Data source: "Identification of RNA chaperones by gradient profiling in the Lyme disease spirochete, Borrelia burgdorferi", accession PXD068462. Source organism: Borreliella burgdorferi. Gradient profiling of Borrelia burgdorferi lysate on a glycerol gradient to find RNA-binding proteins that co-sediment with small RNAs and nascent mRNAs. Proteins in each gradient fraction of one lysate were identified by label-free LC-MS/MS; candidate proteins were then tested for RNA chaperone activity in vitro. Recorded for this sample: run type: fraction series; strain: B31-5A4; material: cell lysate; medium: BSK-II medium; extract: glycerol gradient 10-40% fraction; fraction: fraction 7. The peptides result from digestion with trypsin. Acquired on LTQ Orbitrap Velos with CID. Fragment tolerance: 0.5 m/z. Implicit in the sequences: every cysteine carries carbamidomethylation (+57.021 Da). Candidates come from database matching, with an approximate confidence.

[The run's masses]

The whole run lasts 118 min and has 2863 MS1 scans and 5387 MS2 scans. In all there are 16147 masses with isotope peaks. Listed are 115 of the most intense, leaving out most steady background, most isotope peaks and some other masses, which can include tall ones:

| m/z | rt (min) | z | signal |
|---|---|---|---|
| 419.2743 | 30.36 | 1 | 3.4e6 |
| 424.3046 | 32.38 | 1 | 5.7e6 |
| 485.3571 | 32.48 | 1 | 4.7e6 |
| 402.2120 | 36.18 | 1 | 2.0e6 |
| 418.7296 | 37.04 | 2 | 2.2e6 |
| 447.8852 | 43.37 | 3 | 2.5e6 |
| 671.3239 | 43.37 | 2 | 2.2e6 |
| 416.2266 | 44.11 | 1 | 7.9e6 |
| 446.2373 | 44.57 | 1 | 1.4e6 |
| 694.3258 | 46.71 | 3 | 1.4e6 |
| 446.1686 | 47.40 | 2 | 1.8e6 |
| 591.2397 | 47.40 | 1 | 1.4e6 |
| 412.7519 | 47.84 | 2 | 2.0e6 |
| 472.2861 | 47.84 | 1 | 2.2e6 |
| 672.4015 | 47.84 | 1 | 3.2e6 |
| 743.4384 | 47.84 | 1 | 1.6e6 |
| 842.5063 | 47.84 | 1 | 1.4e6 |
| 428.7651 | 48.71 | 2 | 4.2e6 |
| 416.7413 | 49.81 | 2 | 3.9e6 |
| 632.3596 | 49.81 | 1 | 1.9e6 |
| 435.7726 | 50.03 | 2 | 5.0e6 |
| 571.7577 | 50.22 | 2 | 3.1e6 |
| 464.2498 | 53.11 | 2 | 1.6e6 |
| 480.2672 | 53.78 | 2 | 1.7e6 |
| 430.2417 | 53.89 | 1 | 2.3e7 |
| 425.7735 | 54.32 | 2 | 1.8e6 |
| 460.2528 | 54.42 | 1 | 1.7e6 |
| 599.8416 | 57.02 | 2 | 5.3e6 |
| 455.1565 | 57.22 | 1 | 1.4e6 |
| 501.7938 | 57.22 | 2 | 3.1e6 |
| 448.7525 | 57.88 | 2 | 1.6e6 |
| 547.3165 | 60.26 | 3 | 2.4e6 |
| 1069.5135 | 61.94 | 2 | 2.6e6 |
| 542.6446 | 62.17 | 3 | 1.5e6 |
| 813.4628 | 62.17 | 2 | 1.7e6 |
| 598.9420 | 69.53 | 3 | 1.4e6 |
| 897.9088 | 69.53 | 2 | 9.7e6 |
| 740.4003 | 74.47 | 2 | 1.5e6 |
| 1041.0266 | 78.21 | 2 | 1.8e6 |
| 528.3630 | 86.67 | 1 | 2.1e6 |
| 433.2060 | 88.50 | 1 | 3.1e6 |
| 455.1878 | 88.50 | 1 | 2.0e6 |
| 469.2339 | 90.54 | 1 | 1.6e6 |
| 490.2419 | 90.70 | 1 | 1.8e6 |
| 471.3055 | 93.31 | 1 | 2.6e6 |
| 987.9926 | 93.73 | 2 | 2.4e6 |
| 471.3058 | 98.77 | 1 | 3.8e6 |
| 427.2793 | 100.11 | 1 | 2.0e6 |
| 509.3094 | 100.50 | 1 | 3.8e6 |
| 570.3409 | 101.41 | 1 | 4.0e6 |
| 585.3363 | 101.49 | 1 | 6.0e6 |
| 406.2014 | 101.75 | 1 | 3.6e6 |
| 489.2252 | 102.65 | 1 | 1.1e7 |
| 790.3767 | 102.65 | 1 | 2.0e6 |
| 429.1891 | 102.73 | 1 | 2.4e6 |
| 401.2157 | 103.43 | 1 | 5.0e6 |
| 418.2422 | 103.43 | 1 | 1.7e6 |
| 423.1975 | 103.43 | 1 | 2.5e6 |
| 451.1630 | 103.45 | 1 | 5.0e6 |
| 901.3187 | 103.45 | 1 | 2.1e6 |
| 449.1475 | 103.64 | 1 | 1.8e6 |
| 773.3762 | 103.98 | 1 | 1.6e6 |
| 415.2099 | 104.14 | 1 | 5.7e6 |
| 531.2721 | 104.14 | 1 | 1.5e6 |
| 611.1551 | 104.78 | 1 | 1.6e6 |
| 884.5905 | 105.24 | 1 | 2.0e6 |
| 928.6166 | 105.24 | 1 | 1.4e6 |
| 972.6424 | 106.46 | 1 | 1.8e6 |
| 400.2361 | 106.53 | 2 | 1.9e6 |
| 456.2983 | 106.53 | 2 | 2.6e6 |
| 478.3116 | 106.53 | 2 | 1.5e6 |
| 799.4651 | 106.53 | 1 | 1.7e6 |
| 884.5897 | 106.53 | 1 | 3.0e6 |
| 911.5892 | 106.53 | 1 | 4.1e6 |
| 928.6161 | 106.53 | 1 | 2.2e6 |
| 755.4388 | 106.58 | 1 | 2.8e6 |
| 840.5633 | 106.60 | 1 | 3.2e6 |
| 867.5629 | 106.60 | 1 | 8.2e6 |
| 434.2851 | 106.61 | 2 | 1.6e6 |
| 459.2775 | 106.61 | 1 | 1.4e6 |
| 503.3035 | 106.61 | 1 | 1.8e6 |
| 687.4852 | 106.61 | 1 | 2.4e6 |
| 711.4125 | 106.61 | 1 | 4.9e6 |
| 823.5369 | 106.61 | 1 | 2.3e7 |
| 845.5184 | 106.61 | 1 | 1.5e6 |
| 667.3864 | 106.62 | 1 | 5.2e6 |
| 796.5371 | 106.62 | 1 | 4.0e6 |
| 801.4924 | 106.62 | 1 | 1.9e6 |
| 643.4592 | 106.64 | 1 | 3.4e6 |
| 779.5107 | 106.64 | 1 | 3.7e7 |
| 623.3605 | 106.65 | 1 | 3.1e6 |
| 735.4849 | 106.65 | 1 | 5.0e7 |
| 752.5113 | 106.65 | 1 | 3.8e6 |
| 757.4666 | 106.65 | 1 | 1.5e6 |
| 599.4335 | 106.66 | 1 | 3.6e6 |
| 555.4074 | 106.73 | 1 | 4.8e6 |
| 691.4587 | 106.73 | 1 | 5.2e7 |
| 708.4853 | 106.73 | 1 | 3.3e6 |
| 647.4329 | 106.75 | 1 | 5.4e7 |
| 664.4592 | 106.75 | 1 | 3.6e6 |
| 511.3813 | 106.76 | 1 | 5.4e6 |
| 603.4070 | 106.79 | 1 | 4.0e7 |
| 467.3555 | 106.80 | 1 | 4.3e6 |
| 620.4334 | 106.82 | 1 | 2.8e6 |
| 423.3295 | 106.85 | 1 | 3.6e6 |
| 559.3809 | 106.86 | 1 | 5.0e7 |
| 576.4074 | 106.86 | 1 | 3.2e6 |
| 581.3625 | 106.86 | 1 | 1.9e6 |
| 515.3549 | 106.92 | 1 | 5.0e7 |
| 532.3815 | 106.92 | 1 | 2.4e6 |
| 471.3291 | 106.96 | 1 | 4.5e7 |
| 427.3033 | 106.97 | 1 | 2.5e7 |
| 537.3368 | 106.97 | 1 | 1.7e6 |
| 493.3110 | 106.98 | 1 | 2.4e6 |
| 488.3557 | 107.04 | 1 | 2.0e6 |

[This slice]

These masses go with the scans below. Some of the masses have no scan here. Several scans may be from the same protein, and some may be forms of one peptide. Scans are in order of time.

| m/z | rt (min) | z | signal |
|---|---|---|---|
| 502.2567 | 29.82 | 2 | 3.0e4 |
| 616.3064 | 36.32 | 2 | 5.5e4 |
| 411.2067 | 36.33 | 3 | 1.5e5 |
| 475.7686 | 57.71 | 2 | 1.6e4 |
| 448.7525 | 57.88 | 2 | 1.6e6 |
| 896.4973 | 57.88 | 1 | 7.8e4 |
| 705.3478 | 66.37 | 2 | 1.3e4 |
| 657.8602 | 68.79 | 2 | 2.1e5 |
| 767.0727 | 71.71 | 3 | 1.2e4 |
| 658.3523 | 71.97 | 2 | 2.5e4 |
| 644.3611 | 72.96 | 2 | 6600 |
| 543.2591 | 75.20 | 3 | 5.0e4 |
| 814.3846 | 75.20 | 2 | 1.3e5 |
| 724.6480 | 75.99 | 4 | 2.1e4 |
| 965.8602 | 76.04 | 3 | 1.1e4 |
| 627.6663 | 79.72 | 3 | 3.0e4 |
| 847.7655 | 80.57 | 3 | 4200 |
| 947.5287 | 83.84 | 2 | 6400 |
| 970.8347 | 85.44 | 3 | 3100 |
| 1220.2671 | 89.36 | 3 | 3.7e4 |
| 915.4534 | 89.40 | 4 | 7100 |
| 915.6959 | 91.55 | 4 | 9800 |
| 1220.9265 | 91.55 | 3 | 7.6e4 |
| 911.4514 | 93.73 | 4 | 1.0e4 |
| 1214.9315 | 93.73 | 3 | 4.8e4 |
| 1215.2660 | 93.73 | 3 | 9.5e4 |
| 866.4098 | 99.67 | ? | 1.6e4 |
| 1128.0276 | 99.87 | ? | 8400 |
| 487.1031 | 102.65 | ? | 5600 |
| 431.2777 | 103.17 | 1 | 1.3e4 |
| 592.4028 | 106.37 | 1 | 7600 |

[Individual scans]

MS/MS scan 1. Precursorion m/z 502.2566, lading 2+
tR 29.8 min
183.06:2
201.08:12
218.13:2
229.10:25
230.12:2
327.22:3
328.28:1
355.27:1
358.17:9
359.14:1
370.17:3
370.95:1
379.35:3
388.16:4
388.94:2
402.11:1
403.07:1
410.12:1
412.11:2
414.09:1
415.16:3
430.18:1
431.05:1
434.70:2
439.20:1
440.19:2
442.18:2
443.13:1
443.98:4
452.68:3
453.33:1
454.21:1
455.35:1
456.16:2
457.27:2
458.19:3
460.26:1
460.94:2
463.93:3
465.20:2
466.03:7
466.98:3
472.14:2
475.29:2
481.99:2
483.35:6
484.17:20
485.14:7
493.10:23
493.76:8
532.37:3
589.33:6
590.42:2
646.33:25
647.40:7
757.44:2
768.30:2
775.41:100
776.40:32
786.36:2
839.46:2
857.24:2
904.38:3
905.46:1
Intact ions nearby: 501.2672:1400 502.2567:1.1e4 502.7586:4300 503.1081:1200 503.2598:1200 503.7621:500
Ion assignments:
218.13: y2 +AK
475.29: y5 +GTV
532.37: y6 +G
589.33: y7 +G
646.33: y8 +G
775.41: y9 +E
388.16: y9++
904.38: y10 +E
452.68: y10++
229.10: b2 +VE
358.17: b3 +E
415.16: b4 +G
472.14: b5 +G
458.19: y5-NH3
757.44: y9-H2O
201.08: a2 or y2-NH3
493.10: p-H2O++
359.14: b3 iso1
590.42: y7 iso1
647.40: y8 iso1
776.40: y9 iso1
905.46: y10 iso1
Assignment: VEEGGGGTVAK - 99%
Protein: Probable M18 family aminopeptidase 1 (apeA, P0C925)

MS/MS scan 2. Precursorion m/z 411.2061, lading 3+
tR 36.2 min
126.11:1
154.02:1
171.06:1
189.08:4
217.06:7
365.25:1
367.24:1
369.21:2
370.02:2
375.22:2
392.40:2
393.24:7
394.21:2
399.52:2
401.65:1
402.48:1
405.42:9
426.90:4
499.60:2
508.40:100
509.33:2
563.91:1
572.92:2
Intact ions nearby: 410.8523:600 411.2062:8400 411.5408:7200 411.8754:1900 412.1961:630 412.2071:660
Ion assignments:
426.90: y7++
508.40: y8++ +Y
572.92: y9++ +E
217.06: b2 +SE
189.08: a2
405.42: p-H2O+++
Assignment: SEYNNLHVQK - 90%
Protein: Probable M18 family aminopeptidase 1 (apeA, P0C925)

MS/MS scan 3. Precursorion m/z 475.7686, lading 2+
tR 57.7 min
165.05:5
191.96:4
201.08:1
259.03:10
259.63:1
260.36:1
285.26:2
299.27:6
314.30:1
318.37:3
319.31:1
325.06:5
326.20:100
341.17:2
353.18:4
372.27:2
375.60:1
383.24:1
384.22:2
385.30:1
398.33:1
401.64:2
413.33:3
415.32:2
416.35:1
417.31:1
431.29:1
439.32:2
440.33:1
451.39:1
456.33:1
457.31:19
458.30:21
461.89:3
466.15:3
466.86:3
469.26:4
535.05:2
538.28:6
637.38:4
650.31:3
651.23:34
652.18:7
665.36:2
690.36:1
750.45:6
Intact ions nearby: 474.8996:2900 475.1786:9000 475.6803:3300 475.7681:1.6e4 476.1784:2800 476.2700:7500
Ion assignments:
538.28: y4
637.38: y5 +V
750.45: y6 +L
413.33: b4
466.86: p-H2O++
Assignment: AELVSYIR - 80%
Protein: Probable M18 family aminopeptidase 1 (apeA, P0C925), if the peptide is right

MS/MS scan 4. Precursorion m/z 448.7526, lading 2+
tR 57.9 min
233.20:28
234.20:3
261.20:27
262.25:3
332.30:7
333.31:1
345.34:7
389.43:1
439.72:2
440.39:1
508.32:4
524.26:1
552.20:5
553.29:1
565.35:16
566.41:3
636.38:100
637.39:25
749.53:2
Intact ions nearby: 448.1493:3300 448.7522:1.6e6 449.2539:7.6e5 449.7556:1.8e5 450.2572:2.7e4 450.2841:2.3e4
Ion assignments:
345.34: y3 +GIR
508.32: y4 +Y
565.35: y5 +G
636.38: y6 +A
261.20: b2 +FL
332.30: b3 +A
552.20: b5 +GY
233.20: a2
439.72: p-H2O++
553.29: b5 iso1
566.41: y5 iso1
637.39: y6 iso1
Assignment: FLAGYGIR - 99%
Protein: Probable M18 family aminopeptidase 1 (apeA, P0C925)

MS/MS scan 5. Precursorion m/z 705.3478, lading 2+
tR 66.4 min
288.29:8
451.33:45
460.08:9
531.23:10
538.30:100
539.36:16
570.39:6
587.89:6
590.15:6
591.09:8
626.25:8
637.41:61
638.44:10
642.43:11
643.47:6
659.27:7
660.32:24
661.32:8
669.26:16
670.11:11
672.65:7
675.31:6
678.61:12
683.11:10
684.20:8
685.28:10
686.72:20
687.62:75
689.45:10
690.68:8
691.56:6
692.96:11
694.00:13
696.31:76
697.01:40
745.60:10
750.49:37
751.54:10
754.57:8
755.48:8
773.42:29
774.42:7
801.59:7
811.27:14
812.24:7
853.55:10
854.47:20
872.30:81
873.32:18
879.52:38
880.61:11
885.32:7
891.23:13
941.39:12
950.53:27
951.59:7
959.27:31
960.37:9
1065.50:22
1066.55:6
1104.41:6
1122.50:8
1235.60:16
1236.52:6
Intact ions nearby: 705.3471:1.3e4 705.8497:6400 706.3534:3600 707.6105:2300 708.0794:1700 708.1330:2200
Ion assignments:
288.29: y2 +IR
451.33: y3 +Y
538.30: y4 +S
637.41: y5 +V
750.49: y6 +L
879.52: y7 +E
950.53: y8 +A
1065.50: y9 +D
626.25: y11++ +DA
460.08: b5
531.23: b6 +A
660.32: b7 +E
773.42: b8 +L
872.30: b9 +V
1122.50: b11 +SY
1235.60: b12 +I
854.47: b9-H2O
941.39: b10-H2O
1104.41: b11-H2O
696.31: p-H2O++
539.36: y4 iso1
638.44: y5 iso1
661.32: b7 iso1
751.54: y6 iso1
774.42: b8 iso1
873.32: b9 iso1
880.61: y7 iso1
951.59: y8 iso1
1066.55: y9 iso1
1236.52: b12 iso1
Assignment: ASDADAELVSYIR - 99%
Protein: Probable M18 family aminopeptidase 1 (apeA, P0C925)

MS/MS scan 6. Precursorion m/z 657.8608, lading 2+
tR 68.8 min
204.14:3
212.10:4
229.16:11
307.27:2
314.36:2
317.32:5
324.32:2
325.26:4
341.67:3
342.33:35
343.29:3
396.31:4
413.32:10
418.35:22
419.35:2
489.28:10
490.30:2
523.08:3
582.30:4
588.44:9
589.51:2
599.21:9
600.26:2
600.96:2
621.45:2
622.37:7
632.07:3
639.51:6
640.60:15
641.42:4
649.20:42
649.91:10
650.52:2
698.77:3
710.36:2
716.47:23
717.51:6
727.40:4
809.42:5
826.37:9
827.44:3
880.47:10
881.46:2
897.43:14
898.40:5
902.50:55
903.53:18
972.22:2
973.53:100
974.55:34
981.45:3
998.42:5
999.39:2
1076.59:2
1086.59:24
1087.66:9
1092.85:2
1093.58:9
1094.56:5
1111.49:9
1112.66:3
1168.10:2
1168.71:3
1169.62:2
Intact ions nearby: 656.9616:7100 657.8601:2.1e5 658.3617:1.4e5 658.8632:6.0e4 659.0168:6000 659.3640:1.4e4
Ion assignments:
204.14: y2 +GK
317.32: y3 +L
418.35: y4 +T
489.28: y5 +A
588.44: y6 +V
716.47: y7 +Q
902.50: y8 +W
973.53: y9 +A
1086.59: y10 +I
600.96: y11++ +N
229.16: b2 +NN
342.33: b3 +I
413.32: b4 +A
599.21: b5 +W
727.40: b6 +Q
826.37: b7 +V
897.43: b8 +A
998.42: b9 +T
1111.49: b10 +L
1168.71: b11 +G
212.10: b2-NH3
325.26: b3-NH3
396.31: b4-NH3
582.30: b5-NH3
710.36: b6-NH3
809.42: b7-NH3
880.47: b8-NH3
981.45: b9-NH3
1093.58: b10-H2O
649.20: p-H2O++
419.35: y4 iso1
490.30: y5 iso1
589.51: y6 iso1
600.26: b5 iso1
717.51: y7 iso1
827.44: b7 iso1
881.46: b8-NH3 iso1
898.40: b8 iso1
903.53: y8 iso1
974.55: y9 iso1
999.39: b9 iso1
1087.66: y10 iso1
1112.66: b10 iso1
1169.62: b11 iso1
Assignment: NNIAWQVATLGK - 99%
Protein: Probable M18 family aminopeptidase 1 (apeA, P0C925)

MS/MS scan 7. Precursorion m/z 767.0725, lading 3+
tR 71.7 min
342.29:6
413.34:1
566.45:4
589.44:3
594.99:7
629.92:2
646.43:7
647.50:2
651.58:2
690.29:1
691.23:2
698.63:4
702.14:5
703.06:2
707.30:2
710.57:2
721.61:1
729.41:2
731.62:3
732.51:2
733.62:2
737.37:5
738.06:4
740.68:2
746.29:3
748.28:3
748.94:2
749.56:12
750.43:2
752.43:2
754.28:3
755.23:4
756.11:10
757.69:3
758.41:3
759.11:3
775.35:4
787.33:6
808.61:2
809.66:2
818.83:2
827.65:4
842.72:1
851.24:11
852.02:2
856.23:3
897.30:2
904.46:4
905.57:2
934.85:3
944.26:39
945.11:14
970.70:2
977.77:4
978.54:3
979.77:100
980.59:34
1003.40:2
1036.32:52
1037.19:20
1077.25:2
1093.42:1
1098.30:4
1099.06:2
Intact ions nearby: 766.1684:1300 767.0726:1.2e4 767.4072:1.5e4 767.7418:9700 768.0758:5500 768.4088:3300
Relative to scan 1, the neutral mass is about 1295.70 Da heavier. Shared peaks include that scan's y7, y8, y9 and y10. Shifted by that mass, divided by the ion's charge: scan 1's y9++ to 1036.32 (y21++ here).
Ion assignments:
589.44: y7
646.43: y8 +G
775.35: y9 +E
904.46: y10 +E
1003.40: y11 +V
566.45: y12++ +K
594.99: y13++ +G
702.14: y15++ +TL
851.24: y18++ +QVA
944.26: y19++ +W
979.77: y20++ +A
1036.32: y21++ +I
342.29: b3 +NNI
698.63: b13++
827.65: b15++ +EE
856.23: b16++ +G
1077.25: b22++
758.41: y9-NH3
647.50: y8 iso1
905.57: y10 iso1
Assignment: NNIAWQVATLGKVEEGGGGTVAK - 99%
Protein: Probable M18 family aminopeptidase 1 (apeA, P0C925)

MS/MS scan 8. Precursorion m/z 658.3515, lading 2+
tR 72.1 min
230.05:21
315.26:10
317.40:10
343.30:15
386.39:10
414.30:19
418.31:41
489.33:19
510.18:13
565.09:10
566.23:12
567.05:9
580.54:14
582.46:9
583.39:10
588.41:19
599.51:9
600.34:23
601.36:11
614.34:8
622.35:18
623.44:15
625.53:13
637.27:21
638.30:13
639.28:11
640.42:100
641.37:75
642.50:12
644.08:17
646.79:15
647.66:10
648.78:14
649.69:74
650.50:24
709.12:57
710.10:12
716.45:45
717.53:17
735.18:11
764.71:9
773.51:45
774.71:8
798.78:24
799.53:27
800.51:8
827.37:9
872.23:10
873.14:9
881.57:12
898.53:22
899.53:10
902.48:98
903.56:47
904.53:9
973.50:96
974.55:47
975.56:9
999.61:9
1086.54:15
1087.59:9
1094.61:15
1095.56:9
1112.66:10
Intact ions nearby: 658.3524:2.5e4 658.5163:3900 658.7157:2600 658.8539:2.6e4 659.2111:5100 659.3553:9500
Compared with scan 6, this peptide measures about 0.98 Da heavier. Recurring here: that scan's y4, y5, y6, y7, y8, y9 and y10.
Ion assignments:
418.31: y4
489.33: y5 +A
588.41: y6 +V
716.45: y7 +Q
902.48: y8 +W
973.50: y9 +A
1086.54: y10 +I
230.05: b2 +NN[Deamidated]
343.30: b3 +I
414.30: b4 +A
600.34: b5 +W
827.37: b7 +QV
898.53: b8 +A
999.61: b9 +T
1112.66: b10 +L
1094.61: b10-H2O
315.26: a3
649.69: p-H2O++
601.36: b5 iso1
717.53: y7 iso1
899.53: b8 iso1
903.56: y8 iso1
974.55: y9 iso1
1087.59: y10 iso1
Assignment: NN[Deamidated]IAWQVATLGK - 85%; or N[Deamidated]NIAWQVATLGK - 15%
Protein: Probable M18 family aminopeptidase 1 (apeA, P0C925)

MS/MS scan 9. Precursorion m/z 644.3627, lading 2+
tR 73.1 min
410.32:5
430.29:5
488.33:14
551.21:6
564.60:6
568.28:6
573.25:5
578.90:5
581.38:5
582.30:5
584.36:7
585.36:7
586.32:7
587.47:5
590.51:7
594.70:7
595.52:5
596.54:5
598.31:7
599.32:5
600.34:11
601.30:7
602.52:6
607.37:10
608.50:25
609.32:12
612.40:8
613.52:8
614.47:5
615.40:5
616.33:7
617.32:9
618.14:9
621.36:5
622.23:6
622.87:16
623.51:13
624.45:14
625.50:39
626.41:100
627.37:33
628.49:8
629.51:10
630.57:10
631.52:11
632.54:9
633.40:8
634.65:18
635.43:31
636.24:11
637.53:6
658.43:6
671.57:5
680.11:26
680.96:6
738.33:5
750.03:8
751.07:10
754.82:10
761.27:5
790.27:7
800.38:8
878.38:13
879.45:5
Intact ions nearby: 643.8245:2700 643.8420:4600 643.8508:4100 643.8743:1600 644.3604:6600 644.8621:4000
Ion assignments:
488.33: y4
658.43: y6 +GI
878.38: y8 +GY
410.32: b4
800.38: b8
584.36: y5-NH3
612.40: b6-H2O
635.43: p-H2O++
Assignment: APQLGYGIPIMK - 50%
Protein: Probable M18 family aminopeptidase 1 (apeA, P0C925), if the peptide is right

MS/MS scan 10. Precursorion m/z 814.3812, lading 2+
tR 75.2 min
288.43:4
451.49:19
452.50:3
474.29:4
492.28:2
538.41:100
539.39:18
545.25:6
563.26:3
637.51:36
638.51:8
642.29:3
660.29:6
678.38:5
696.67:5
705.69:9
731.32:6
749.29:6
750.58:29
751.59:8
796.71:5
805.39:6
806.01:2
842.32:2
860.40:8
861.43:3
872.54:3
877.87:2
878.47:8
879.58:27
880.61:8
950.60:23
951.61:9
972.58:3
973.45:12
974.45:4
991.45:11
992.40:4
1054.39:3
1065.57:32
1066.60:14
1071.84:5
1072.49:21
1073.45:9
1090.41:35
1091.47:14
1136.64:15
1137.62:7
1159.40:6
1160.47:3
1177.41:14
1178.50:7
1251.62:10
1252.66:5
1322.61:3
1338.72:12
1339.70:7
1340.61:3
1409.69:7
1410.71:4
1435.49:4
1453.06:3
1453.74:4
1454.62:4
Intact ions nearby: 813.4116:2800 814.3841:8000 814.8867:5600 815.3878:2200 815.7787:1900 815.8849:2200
Against scan 5, the neutral mass is about 218.07 Da heavier. The peaks in common include scan 5's y3, y4, y5, y6, y7, y8 and y9. Moved by the same mass: that scan's b5 to 678.38 (b7 here), b6 to 749.29 (b8 here), b7 to 878.47 (b9 here), b8 to 991.45 (b10 here), b9 to 1090.41 (b11 here).
Ion assignments:
451.49: y3 +YIR
538.41: y4 +S
637.51: y5 +V
750.58: y6 +L
879.58: y7 +E
950.60: y8 +A
1065.57: y9 +D
1136.64: y10 +A
1251.62: y11 +D
1338.72: y12 +S
1409.69: y13 +A
705.69: y13++
492.28: b5
563.26: b6 +A
678.38: b7 +D
749.29: b8 +A
878.47: b9 +E
991.45: b10 +L
1090.41: b11 +V
1340.61: b13 +SY
1453.74: b14 +I
474.29: b5-H2O
545.25: b6-H2O
660.29: b7-H2O
731.32: b8-H2O
860.40: b9-H2O
973.45: b10-H2O
1072.49: b11-H2O
1322.61: b13-H2O
452.50: y3 iso1
539.39: y4 iso1
638.51: y5 iso1
751.59: y6 iso1
861.43: b9-H2O iso1
880.61: y7 iso1
951.61: y8 iso1
992.40: b10 iso1
1066.60: y9 iso1
1073.45: b11-H2O iso1
1091.47: b11 iso1
1137.62: y10 iso1
1252.66: y11 iso1
1339.70: y12 iso1
1410.71: y13 iso1
1454.62: b14 iso1
Assignment: SMASDADAELVSYIR - 99%
Protein: Probable M18 family aminopeptidase 1 (apeA, P0C925)

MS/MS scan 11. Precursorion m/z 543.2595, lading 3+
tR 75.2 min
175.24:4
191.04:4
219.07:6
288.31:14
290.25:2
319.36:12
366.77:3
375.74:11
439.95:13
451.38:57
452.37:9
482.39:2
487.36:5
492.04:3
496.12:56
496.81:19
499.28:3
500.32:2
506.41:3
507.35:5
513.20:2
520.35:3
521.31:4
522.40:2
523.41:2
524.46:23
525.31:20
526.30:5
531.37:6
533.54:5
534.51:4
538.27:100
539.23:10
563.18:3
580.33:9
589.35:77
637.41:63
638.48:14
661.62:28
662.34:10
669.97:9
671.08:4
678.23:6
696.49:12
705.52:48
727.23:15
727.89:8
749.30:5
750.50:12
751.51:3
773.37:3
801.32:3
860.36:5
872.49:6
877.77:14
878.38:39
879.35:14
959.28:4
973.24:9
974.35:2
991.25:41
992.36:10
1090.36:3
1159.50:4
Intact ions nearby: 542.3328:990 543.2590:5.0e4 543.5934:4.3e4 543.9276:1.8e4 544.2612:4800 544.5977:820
Same neutral mass as scan 10, in a different charge state and at about the same time. Shared peaks include that scan's b9, b10, b11, y3, y4, y5, y6 and y13++.
Ion assignments:
175.24: y1 +R
288.31: y2 +I
451.38: y3 +Y
538.27: y4 +S
637.41: y5 +V
319.36: y5++
750.50: y6 +L
533.54: y9++ +DAE
669.97: y12++ +SDA
705.52: y13++ +A
219.07: b2 +SM
290.25: b3 +A
492.04: b5 +SD
563.18: b6 +A
678.23: b7 +D
749.30: b8 +A
878.38: b9 +E
439.95: b9++
991.25: b10 +L
496.12: b10++
1090.36: b11 +V
589.35: b12++ +S
727.23: b14++ +YI
520.35: y4-H2O
521.31: y4-NH3
524.46: y9-H2O++
696.49: y13-H2O++
860.36: b9-H2O
487.36: b10-H2O++
1159.50: b12-H2O
580.33: b12-H2O++
191.04: a2
452.37: y3 iso1
539.23: y4 iso1
638.48: y5 iso1
751.51: y6 iso1
879.35: b9 iso1
992.36: b10 iso1
Assignment: SMASDADAELVSYIR - 99%
Protein: Probable M18 family aminopeptidase 1 (apeA, P0C925)

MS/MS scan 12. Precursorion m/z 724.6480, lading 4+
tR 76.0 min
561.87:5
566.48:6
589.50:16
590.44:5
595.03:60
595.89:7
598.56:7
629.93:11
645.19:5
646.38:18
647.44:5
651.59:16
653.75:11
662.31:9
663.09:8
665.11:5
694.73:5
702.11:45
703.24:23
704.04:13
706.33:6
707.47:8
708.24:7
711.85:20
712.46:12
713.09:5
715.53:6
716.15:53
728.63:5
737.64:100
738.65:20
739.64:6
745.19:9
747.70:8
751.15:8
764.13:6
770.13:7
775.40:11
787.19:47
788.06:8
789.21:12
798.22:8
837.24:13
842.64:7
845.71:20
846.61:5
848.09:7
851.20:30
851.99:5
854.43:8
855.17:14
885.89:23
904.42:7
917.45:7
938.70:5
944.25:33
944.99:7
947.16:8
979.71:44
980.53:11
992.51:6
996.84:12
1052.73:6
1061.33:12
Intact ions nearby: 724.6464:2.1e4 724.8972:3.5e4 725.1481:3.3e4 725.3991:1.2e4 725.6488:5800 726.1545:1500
Against scan 7, this peptide measures about 596.37 Da heavier. The peaks in common include that scan's y8, y9, y10, y13++, y15++, y18++, y19++ and y20++. Shifted by that mass, divided by the ion's charge: that scan's b3 to 938.70 (b8 here), b13++ to 996.84 (b18++ here).
Ion assignments:
589.50: y7
646.38: y8 +G
775.40: y9 +E
904.42: y10 +E
595.03: y13++ +GKV
651.59: y14++ +L
702.11: y15++ +T
737.64: y16++ +A
787.19: y17++ +V
851.20: y18++ +Q
944.25: y19++ +W
979.71: y20++ +A
885.89: y26+++
938.70: b8
747.70: b13++
798.22: b14++ +T
947.16: b17++ +LGK
996.84: b18++ +V
1061.33: b19++ +E
751.15: b20+++ +E
845.71: b15-H2O++
653.75: y20+++ or b11-H2O++
789.21: b14-H2O++ or b22+++
590.44: y7 iso1
647.44: y8 iso1
Assignment: QLLNKNNIAWQVATLGKVEEGGGGTVAK - 99%
Protein: Probable M18 family aminopeptidase 1 (apeA, P0C925)

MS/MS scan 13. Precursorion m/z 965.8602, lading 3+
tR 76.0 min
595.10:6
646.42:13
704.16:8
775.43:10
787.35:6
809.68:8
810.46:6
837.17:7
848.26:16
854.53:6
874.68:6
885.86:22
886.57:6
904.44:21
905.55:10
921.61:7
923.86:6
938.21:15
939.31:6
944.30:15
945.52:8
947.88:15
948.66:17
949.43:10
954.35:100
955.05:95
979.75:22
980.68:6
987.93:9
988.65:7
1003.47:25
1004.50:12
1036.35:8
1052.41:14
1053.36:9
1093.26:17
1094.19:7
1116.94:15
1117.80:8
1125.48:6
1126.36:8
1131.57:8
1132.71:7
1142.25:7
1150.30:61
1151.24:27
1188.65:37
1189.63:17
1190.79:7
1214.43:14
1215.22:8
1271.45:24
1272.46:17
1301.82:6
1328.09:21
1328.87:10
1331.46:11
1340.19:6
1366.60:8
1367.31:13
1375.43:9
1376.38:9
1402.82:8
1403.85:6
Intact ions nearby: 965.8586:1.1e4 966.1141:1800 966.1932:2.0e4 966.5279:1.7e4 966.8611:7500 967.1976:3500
Same neutral mass as scan 12, in a different charge state and at about the same time. Recurring here: that scan's y8, y9, y10, y19++ and y20++.
Ion assignments:
646.42: y8
775.43: y9 +E
904.44: y10 +E
1003.47: y11 +V
1131.57: y12 +K
1188.65: y13 +G
1301.82: y14 +L
1402.82: y15 +T
944.30: y19++
979.75: y20++ +A
1036.35: y21++ +I
1093.26: y22++ +N
1150.30: y23++ +N
1214.43: y24++ +K
1271.45: y25++ +N
1328.09: y26++ +L
854.53: b15++
921.61: b8-NH3
938.21: b17-H2O++
1375.43: b27++ or y27-H2O++
905.55: y10 iso1
1004.50: y11 iso1
1132.71: y12 iso1
1189.63: y13 iso1
1403.85: y15 iso1
Assignment: QLLNKNNIAWQVATLGKVEEGGGGTVAK - 99%
Protein: Probable M18 family aminopeptidase 1 (apeA, P0C925)

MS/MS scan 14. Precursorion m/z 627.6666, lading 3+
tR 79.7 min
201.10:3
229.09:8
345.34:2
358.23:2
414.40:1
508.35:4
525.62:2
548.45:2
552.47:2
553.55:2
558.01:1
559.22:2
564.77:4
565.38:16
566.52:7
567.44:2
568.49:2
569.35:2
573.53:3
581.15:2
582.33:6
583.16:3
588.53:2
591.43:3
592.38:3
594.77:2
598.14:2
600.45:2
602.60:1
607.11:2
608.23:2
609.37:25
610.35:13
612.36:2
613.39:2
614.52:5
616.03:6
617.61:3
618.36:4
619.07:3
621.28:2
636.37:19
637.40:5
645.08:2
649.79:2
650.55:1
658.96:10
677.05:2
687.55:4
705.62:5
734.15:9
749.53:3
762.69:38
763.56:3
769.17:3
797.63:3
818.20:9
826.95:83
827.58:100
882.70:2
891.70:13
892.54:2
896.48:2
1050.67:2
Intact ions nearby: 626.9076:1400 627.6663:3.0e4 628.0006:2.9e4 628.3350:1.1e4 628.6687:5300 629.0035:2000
Relative to scan 1, the neutral mass is about 877.48 Da heavier. Recurring here: scan 1's b2. Moved by the same mass, divided by the ion's charge: that scan's y9++ to 826.95 (y17++ here), y10++ to 891.70 (y18++ here).
Ion assignments:
345.34: y3 +GIR
508.35: y4 +Y
565.38: y5 +G
636.37: y6 +A
749.53: y7 +L
705.62: y14++
734.15: y15++ +G
762.69: y16++ +G
826.95: y17++ +E
891.70: y18++ +E
229.09: b2 +VE
658.96: b14++
769.17: b16++ +GY
797.63: b17++ +G
618.36: y6-H2O
818.20: y17-H2O++
614.52: b13-H2O++
201.10: a2
566.52: y5 iso1
637.40: y6 iso1
Assignment: VEEGGGGTVAKFLAGYGIR - 99%
Protein: Probable M18 family aminopeptidase 1 (apeA, P0C925)

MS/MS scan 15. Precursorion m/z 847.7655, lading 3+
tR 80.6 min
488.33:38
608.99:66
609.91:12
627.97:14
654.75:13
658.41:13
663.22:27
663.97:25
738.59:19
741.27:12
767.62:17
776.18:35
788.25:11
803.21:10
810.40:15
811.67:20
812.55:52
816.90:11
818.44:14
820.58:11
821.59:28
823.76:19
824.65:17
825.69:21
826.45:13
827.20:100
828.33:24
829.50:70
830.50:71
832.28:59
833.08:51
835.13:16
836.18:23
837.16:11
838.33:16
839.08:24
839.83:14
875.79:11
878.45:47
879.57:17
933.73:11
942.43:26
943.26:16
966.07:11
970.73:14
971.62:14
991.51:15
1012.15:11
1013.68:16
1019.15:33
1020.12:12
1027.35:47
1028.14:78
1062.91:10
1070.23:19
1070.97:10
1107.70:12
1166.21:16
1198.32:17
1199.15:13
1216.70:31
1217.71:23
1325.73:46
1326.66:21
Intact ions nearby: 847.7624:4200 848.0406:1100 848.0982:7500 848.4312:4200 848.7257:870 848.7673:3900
Ion assignments:
488.33: y4
658.41: y6 +GI
821.59: y7 +Y
878.45: y8 +G
991.51: y9 +L
1216.70: y11 +PQ
608.99: y11++
1166.21: y21++
627.97: b11++
1325.73: b12 +A
663.22: b12++
776.18: b14++ +PQ
832.28: b15++ +L
942.43: b17++ +GY
1027.35: b19++ +GI
1198.32: b22++ +PIM
879.57: y8 iso1
1217.71: y11 iso1
1326.66: b12 iso1
Assignment: PLFSSVHDEQNAPQLGYGIPIMK - 99%
Protein: Probable M18 family aminopeptidase 1 (apeA, P0C925)

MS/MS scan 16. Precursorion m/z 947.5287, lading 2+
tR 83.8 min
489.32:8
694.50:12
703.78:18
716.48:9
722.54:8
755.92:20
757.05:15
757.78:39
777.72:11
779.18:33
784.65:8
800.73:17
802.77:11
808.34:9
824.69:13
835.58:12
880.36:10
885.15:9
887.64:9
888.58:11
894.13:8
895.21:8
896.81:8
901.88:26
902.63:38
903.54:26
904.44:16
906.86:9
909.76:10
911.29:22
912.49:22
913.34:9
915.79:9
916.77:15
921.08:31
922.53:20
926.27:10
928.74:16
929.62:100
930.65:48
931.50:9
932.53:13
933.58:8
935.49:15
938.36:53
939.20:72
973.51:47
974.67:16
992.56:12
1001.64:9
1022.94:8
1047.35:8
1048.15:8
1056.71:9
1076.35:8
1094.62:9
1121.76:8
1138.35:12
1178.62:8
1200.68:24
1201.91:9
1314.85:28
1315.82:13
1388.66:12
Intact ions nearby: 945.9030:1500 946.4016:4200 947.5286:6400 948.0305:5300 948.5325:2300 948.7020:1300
Relative to scan 6, the neutral mass is about 579.34 Da heavier. Shared peaks include scan 6's y5, y7, y8 and y9. Moved by the same mass: that scan's b2 to 808.34 (b7 here), b4 to 992.56 (b9 here), b5 to 1178.62 (b10 here).
Ion assignments:
489.32: y5
716.48: y7 +QV
902.63: y8 +W
973.51: y9 +A
1200.68: y11 +NI
1314.85: y12 +N
779.18: y14++ +NK
835.58: y15++ +L
694.50: b6
808.34: b7 +N
992.56: b9 +IA
1178.62: b10 +W
1388.66: b12-NH3
938.36: p-H2O++
974.67: y9 iso1
1315.82: y12 iso1
Assignment: [Gln->pyro-Glu]-QLLNKNNIAWQVATLGK - 99%
Protein: Probable M18 family aminopeptidase 1 (apeA, P0C925)

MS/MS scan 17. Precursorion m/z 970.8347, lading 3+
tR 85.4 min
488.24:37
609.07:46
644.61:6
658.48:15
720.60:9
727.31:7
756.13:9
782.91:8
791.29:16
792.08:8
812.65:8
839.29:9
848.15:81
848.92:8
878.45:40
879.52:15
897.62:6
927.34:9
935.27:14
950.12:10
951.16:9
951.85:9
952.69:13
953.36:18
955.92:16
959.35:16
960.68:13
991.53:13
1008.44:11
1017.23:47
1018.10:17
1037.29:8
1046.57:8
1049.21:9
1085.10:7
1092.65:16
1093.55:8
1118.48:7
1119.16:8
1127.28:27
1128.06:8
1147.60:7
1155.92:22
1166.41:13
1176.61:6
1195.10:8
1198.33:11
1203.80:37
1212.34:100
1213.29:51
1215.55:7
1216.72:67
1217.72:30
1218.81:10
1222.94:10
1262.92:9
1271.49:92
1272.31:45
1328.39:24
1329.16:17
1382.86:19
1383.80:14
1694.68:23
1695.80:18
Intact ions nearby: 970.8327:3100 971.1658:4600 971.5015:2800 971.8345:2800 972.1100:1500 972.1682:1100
Against scan 15, this peptide measures about 369.21 Da heavier. The peaks in common include that scan's y4, y6, y8, y9, y11, y11++ and y21++. Moved by the same mass, divided by the ion's charge: that scan's b11++ to 812.65 (b15++ here), b12 to 1694.68 (b16 here), b12++ to 848.15 (b16++ here), b14++ to 960.68 (b18++ here), b15++ to 1017.23 (b19++ here).
Ion assignments:
488.24: y4
658.48: y6 +GI
878.45: y8 +GY
991.53: y9 +L
1216.72: y11 +PQ
609.07: y11++
644.61: y12++ +A
955.92: y17++
1049.21: y19++ +SV
1092.65: y20++ +S
1166.41: y21++ +F
1222.94: y22++ +L
1271.49: y23++ +P
1328.39: y24++ +N
727.31: b7
812.65: b15++
1694.68: b16 +A
848.15: b16++
960.68: b18++ +PQ
1017.23: b19++ +L
1127.28: b21++ +GY
1155.92: b22++ +G
1212.34: b23++ +I
1382.86: b26++ +PIM
1008.44: b19-NH3++ or b19-H2O++
879.52: y8 iso1
1217.72: y11 iso1
1695.80: b16 iso1
Assignment: AAINPLFSSVHDEQNAPQLGYGIPIMK - 99%
Protein: Probable M18 family aminopeptidase 1 (apeA, P0C925)

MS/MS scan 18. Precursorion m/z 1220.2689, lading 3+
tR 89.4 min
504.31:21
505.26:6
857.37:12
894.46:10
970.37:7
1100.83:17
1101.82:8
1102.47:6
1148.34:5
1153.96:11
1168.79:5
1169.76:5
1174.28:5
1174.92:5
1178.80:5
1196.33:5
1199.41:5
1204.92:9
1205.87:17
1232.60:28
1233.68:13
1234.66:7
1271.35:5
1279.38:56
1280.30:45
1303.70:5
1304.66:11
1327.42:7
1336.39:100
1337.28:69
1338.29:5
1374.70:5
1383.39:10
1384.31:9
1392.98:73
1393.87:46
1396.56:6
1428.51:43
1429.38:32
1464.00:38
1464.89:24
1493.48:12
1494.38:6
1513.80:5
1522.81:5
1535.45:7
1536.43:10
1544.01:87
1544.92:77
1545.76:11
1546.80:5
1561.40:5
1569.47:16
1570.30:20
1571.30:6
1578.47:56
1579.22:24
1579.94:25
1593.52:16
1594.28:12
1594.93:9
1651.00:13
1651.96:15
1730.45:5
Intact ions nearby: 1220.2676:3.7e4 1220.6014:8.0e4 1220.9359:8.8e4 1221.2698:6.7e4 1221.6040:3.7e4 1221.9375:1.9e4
Ion assignments:
504.31: y4
894.46: y8
1232.60: y11 +PQL
1303.70: y12 +A
1100.83: y20++
1174.28: y21++ +F
1279.38: y23++ +PL
1336.39: y24++ +N
1392.98: y25++ +I
1428.51: y26++ +A
1464.00: y27++ +A
1544.01: y28++ +C
1593.52: y29++ +V
1651.00: y30++ +D
1153.96: y32+++ +SA
1102.47: b11
1199.41: b12 +P
1178.80: b22++
1383.39: b26++
1493.48: b28++ +GY
1578.47: b30++ +GI
857.37: b9-H2O
1569.47: b30-H2O++
505.26: y4 iso1
1233.68: y11 iso1
Assignment: SISADVCAAINPLFSSVHDEQNAPQLGYGIPIM[Oxidation]K - 98%
Protein: Probable M18 family aminopeptidase 1 (apeA, P0C925)

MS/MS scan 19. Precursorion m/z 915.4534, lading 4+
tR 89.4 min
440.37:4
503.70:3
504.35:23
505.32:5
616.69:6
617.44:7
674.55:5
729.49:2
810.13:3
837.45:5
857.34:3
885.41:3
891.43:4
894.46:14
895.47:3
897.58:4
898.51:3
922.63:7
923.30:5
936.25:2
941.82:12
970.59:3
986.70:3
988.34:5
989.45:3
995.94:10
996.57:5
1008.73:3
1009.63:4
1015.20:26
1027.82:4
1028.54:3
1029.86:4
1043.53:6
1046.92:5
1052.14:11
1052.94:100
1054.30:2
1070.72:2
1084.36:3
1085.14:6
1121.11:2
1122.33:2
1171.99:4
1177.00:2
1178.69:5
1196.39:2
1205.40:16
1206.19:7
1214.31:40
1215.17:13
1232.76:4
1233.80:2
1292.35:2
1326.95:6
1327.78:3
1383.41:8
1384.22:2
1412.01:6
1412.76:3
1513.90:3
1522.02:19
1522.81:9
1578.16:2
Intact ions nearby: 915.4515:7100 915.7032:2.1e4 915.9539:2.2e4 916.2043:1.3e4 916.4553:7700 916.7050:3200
Same neutral mass as scan 18, in a different charge state and at about the same time. The peaks in common include scan 18's b22++, y4, y8 and y11.
Ion assignments:
504.35: y4
617.44: y5 +I
674.55: y6 +G
837.45: y7 +Y
894.46: y8 +G
1232.76: y11 +PQL
1178.69: b22++
1214.31: b23++ +A
1522.02: b29++
1205.40: b23-H2O++ or b23-NH3++
505.32: y4 iso1
1233.80: y11 iso1
Assignment: SISADVCAAINPLFSSVHDEQNAPQLGYGIPIM[Oxidation]K - 90%
Protein: Probable M18 family aminopeptidase 1 (apeA, P0C925)

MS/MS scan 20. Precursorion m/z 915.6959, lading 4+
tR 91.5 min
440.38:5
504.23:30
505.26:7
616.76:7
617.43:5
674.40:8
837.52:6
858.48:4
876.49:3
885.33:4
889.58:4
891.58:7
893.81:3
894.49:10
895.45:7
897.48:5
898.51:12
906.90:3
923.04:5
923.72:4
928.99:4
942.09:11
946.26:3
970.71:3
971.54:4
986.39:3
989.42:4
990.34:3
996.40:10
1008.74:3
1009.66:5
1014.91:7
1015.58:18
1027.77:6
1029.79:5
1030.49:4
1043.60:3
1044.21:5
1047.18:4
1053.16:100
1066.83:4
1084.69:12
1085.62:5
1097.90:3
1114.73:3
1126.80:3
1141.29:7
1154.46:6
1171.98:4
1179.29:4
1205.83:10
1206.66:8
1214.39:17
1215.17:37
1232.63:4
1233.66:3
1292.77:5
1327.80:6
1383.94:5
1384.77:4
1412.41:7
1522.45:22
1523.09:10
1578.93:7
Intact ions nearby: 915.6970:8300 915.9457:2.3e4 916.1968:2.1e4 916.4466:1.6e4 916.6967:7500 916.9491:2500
Ion assignments:
504.23: y4
617.43: y5 +I
674.40: y6 +G
837.52: y7 +Y
894.49: y8 +G
1232.63: y11 +PQL
1179.29: b22++
1214.39: b23++ +A
1412.41: b27++
1522.45: b29++ +YG
1578.93: b30++ +I
1053.16: b30+++
876.49: y8-H2O
1205.83: b23-H2O++
505.26: y4 iso1
1233.66: y11 iso1
Assignment: SISADVCAAIN[Deamidated]PLFSSVHDEQNAPQLGYGIPIM[Oxidation]K - 20%; or SISADVCAAINPLFSSVHDEQN[Deamidated]APQLGYGIPIM[Oxidation]K - 20%; or SISADVCAAINPLFSSVHDEQ[Deamidated]NAPQLGYGIPIM[Oxidation]K - 15%
Protein: Probable M18 family aminopeptidase 1 (apeA, P0C925), if the peptide is right

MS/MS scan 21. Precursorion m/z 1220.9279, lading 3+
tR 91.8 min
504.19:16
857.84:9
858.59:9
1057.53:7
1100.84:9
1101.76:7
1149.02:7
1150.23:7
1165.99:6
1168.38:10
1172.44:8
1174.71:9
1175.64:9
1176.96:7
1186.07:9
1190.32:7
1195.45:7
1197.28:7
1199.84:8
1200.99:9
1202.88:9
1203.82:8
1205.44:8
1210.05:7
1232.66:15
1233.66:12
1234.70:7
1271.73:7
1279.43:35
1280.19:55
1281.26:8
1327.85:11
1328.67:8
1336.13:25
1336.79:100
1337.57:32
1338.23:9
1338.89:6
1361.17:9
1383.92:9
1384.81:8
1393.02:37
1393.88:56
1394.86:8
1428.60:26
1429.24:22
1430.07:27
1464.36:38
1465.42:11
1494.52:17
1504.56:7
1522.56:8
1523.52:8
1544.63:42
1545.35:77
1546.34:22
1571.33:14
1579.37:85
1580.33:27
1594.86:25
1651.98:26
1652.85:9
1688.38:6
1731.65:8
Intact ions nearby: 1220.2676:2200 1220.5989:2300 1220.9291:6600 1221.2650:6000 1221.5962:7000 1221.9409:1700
Ion assignments:
504.19: y4
1232.66: y11
1057.53: y19++
1100.84: y20++ +S
1174.71: y21++ +F
1279.43: y23++ +PL
1336.79: y24++ +N[Deamidated]
1393.88: y25++ +I
1429.24: y26++ +A
1464.36: y27++ +A
1544.63: y28++ +C
1651.98: y30++ +DV
1327.85: b25++
1383.92: b26++ +L
1494.52: b28++ +GY
1522.56: b29++ +G
1579.37: b30++ +I
858.59: b17-H2O++
1172.44: a12
1233.66: y11 iso1
Assignment: SISADVCAAIN[Deamidated]PLFSSVHDEQN[Deamidated]APQLGYGIPIM[Oxidation]K - 40%; or SISADVCAAIN[Deamidated]PLFSSVHDEQ[Deamidated]NAPQLGYGIPIM[Oxidation]K - 30%; or SISADVCAAINPLFSSVHDEQN[Deamidated]APQLGYGIPIM[Oxidation]K isolated at M+1 - 5%; or SISADVCAAINPLFSSVHDEQ[Deamidated]N[Deamidated]APQLGYGIPIM[Oxidation]K - 5%
Protein: Probable M18 family aminopeptidase 1 (apeA, P0C925), if the peptide is right

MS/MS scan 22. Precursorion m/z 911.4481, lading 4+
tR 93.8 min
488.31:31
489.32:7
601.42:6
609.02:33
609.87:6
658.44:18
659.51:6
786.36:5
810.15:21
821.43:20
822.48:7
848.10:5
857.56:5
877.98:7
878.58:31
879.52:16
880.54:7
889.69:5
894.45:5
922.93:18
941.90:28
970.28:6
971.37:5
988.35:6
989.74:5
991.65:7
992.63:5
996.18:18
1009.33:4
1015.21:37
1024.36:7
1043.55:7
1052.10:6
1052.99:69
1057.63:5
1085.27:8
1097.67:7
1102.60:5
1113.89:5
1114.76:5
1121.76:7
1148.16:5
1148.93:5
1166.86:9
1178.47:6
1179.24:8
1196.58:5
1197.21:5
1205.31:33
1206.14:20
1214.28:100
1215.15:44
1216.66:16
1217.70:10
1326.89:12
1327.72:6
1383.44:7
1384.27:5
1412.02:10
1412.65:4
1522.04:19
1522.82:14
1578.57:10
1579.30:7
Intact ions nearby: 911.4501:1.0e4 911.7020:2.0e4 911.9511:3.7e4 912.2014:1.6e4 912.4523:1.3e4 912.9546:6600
Compared with scan 19, this peptide measures about 16.02 Da lighter. The peaks in common include that scan's b22++, b23++ and b29++. Moved by the same mass: scan 19's y4 to 488.31, y5 to 601.42, y6 to 658.44, y7 to 821.43, y8 to 878.58.
Ion assignments:
488.31: y4
601.42: y5 +I
658.44: y6 +G
821.43: y7 +Y
878.58: y8 +G
991.65: y9 +L
1216.66: y11 +PQ
609.02: y11++
988.35: b10
1057.63: b20++
1121.76: b21++ +Q
1178.47: b22++ +N
1214.28: b23++ +A
1326.89: b25++ +PQ
1522.04: b29++
1578.57: b30++ +I
786.36: b8-H2O
1205.31: b23-H2O++
1412.02: b27++ or y26-NH3++
489.32: y4 iso1
659.51: y6 iso1
822.48: y7 iso1
879.52: y8 iso1
992.63: y9 iso1
1217.70: y11 iso1
Assignment: SISADVCAAINPLFSSVHDEQNAPQLGYGIPIMK - 90%
Protein: Probable M18 family aminopeptidase 1 (apeA, P0C925)

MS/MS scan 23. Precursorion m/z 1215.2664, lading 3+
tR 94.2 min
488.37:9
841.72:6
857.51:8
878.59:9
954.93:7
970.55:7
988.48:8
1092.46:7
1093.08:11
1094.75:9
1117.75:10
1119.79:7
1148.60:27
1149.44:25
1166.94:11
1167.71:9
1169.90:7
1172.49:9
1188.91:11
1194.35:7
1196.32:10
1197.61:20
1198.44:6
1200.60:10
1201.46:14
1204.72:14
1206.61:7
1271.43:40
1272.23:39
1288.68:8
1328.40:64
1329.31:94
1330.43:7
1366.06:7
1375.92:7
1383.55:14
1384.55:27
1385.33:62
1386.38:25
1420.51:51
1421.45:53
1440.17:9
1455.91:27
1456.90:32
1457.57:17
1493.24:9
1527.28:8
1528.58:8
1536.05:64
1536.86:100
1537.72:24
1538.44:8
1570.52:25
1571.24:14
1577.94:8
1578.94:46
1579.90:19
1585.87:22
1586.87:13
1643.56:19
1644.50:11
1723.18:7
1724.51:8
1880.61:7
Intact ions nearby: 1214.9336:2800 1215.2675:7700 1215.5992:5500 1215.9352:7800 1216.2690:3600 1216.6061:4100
Against scan 22, this peptide measures about 1.01 Da heavier. The peaks in common include scan 22's b10, b30++, y4 and y8.
Ion assignments:
488.37: y4
878.59: y8
1288.68: y12
1093.08: y20++
1166.94: y21++ +F
1271.43: y23++ +PL
1328.40: y24++ +N
1385.33: y25++ +I
1420.51: y26++ +A
1536.05: y28++ +CA
1585.87: y29++ +V
1643.56: y30++ +D
1119.79: y31+++ +A
1148.60: y32+++ +S
988.48: b10
1383.55: b26++
1578.94: b30++
1200.60: y11-NH3
1527.28: y28-H2O++
857.51: b9-H2O
970.55: b10-H2O
Assignment: SISADVCAAINPLFSSVHDEQNAPQ[Deamidated]LGYGIPIMK - 50%; or SISADVCAAINPLFSSVHDEQN[Deamidated]APQLGYGIPIMK - 20%; or SISADVCAAINPLFSSVHDEQ[Deamidated]NAPQLGYGIPIMK - 10%; or SISADVCAAIN[Deamidated]PLFSSVHDEQNAPQLGYGIPIMK - 5%
Protein: Probable M18 family aminopeptidase 1 (apeA, P0C925)

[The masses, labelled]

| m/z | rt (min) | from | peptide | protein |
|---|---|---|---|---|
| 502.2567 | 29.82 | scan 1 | VEEGGGGTVAK | apeA |
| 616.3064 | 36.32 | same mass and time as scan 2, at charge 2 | SEYNNLHVQK | apeA |
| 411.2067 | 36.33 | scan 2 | SEYNNLHVQK | apeA |
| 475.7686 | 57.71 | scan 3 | AELVSYIR (uncertain) | apeA, if the peptide is right |
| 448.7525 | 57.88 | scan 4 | FLAGYGIR | apeA |
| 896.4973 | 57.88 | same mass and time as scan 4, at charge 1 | FLAGYGIR | apeA |
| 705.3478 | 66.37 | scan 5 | ASDADAELVSYIR | apeA |
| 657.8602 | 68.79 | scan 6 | NNIAWQVATLGK | apeA |
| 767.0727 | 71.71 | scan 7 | NNIAWQVATLGKVEEGGGGTVAK | apeA |
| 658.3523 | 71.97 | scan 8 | NN[Deamidated]IAWQVATLGK (site uncertain) | apeA |
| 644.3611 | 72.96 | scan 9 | APQLGYGIPIMK (uncertain) | apeA, if the peptide is right |
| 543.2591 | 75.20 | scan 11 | SMASDADAELVSYIR | apeA |
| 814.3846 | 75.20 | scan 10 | SMASDADAELVSYIR | apeA |
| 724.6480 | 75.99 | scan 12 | QLLNKNNIAWQVATLGKVEEGGGGTVAK | apeA |
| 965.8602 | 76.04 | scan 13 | QLLNKNNIAWQVATLGKVEEGGGGTVAK | apeA |
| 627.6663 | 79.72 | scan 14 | VEEGGGGTVAKFLAGYGIR | apeA |
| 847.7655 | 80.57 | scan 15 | PLFSSVHDEQNAPQLGYGIPIMK | apeA |
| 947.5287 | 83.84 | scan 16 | [Gln->pyro-Glu]-QLLNKNNIAWQVATLGK | apeA |
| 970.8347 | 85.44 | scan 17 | AAINPLFSSVHDEQNAPQLGYGIPIMK | apeA |
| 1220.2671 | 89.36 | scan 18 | SISADVCAAINPLFSSVHDEQNAPQLGYGIPIM[Oxidation]K | apeA |
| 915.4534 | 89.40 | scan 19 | SISADVCAAINPLFSSVHDEQNAPQLGYGIPIM[Oxidation]K | apeA |
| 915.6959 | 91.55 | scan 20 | SISADVCAAIN[Deamidated]PLFSSVHDEQNAPQLGYGIPIM[Oxidation]K (only a guess) | apeA, if the peptide is right |
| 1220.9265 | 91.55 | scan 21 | SISADVCAAIN[Deamidated]PLFSSVHDEQN[Deamidated]APQLGYGIPIM[Oxidation]K (only a guess) | apeA, if the peptide is right |
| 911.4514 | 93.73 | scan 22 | SISADVCAAINPLFSSVHDEQNAPQLGYGIPIMK | apeA |
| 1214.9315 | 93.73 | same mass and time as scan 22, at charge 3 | SISADVCAAINPLFSSVHDEQNAPQLGYGIPIMK | apeA |
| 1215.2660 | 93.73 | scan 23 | SISADVCAAINPLFSSVHDEQNAPQ[Deamidated]LGYGIPIMK (site uncertain) | apeA |
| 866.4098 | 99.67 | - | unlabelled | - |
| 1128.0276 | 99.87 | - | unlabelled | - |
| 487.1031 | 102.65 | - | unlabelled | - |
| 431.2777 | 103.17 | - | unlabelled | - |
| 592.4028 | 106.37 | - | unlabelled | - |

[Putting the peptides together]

- Scans 1, 2, 4, 5, 6, 7, 8, 10, 11, 12, 13, 14, 15, 16, 17, 18, 19, 22 and 23: 13 peptides of Probable M18 family aminopeptidase 1 (apeA, P0C925). These scans cover residues 315-324, 331-364 and 372-422 of its 458 residues. Scans 3, 9, 20 and 21 may belong here too.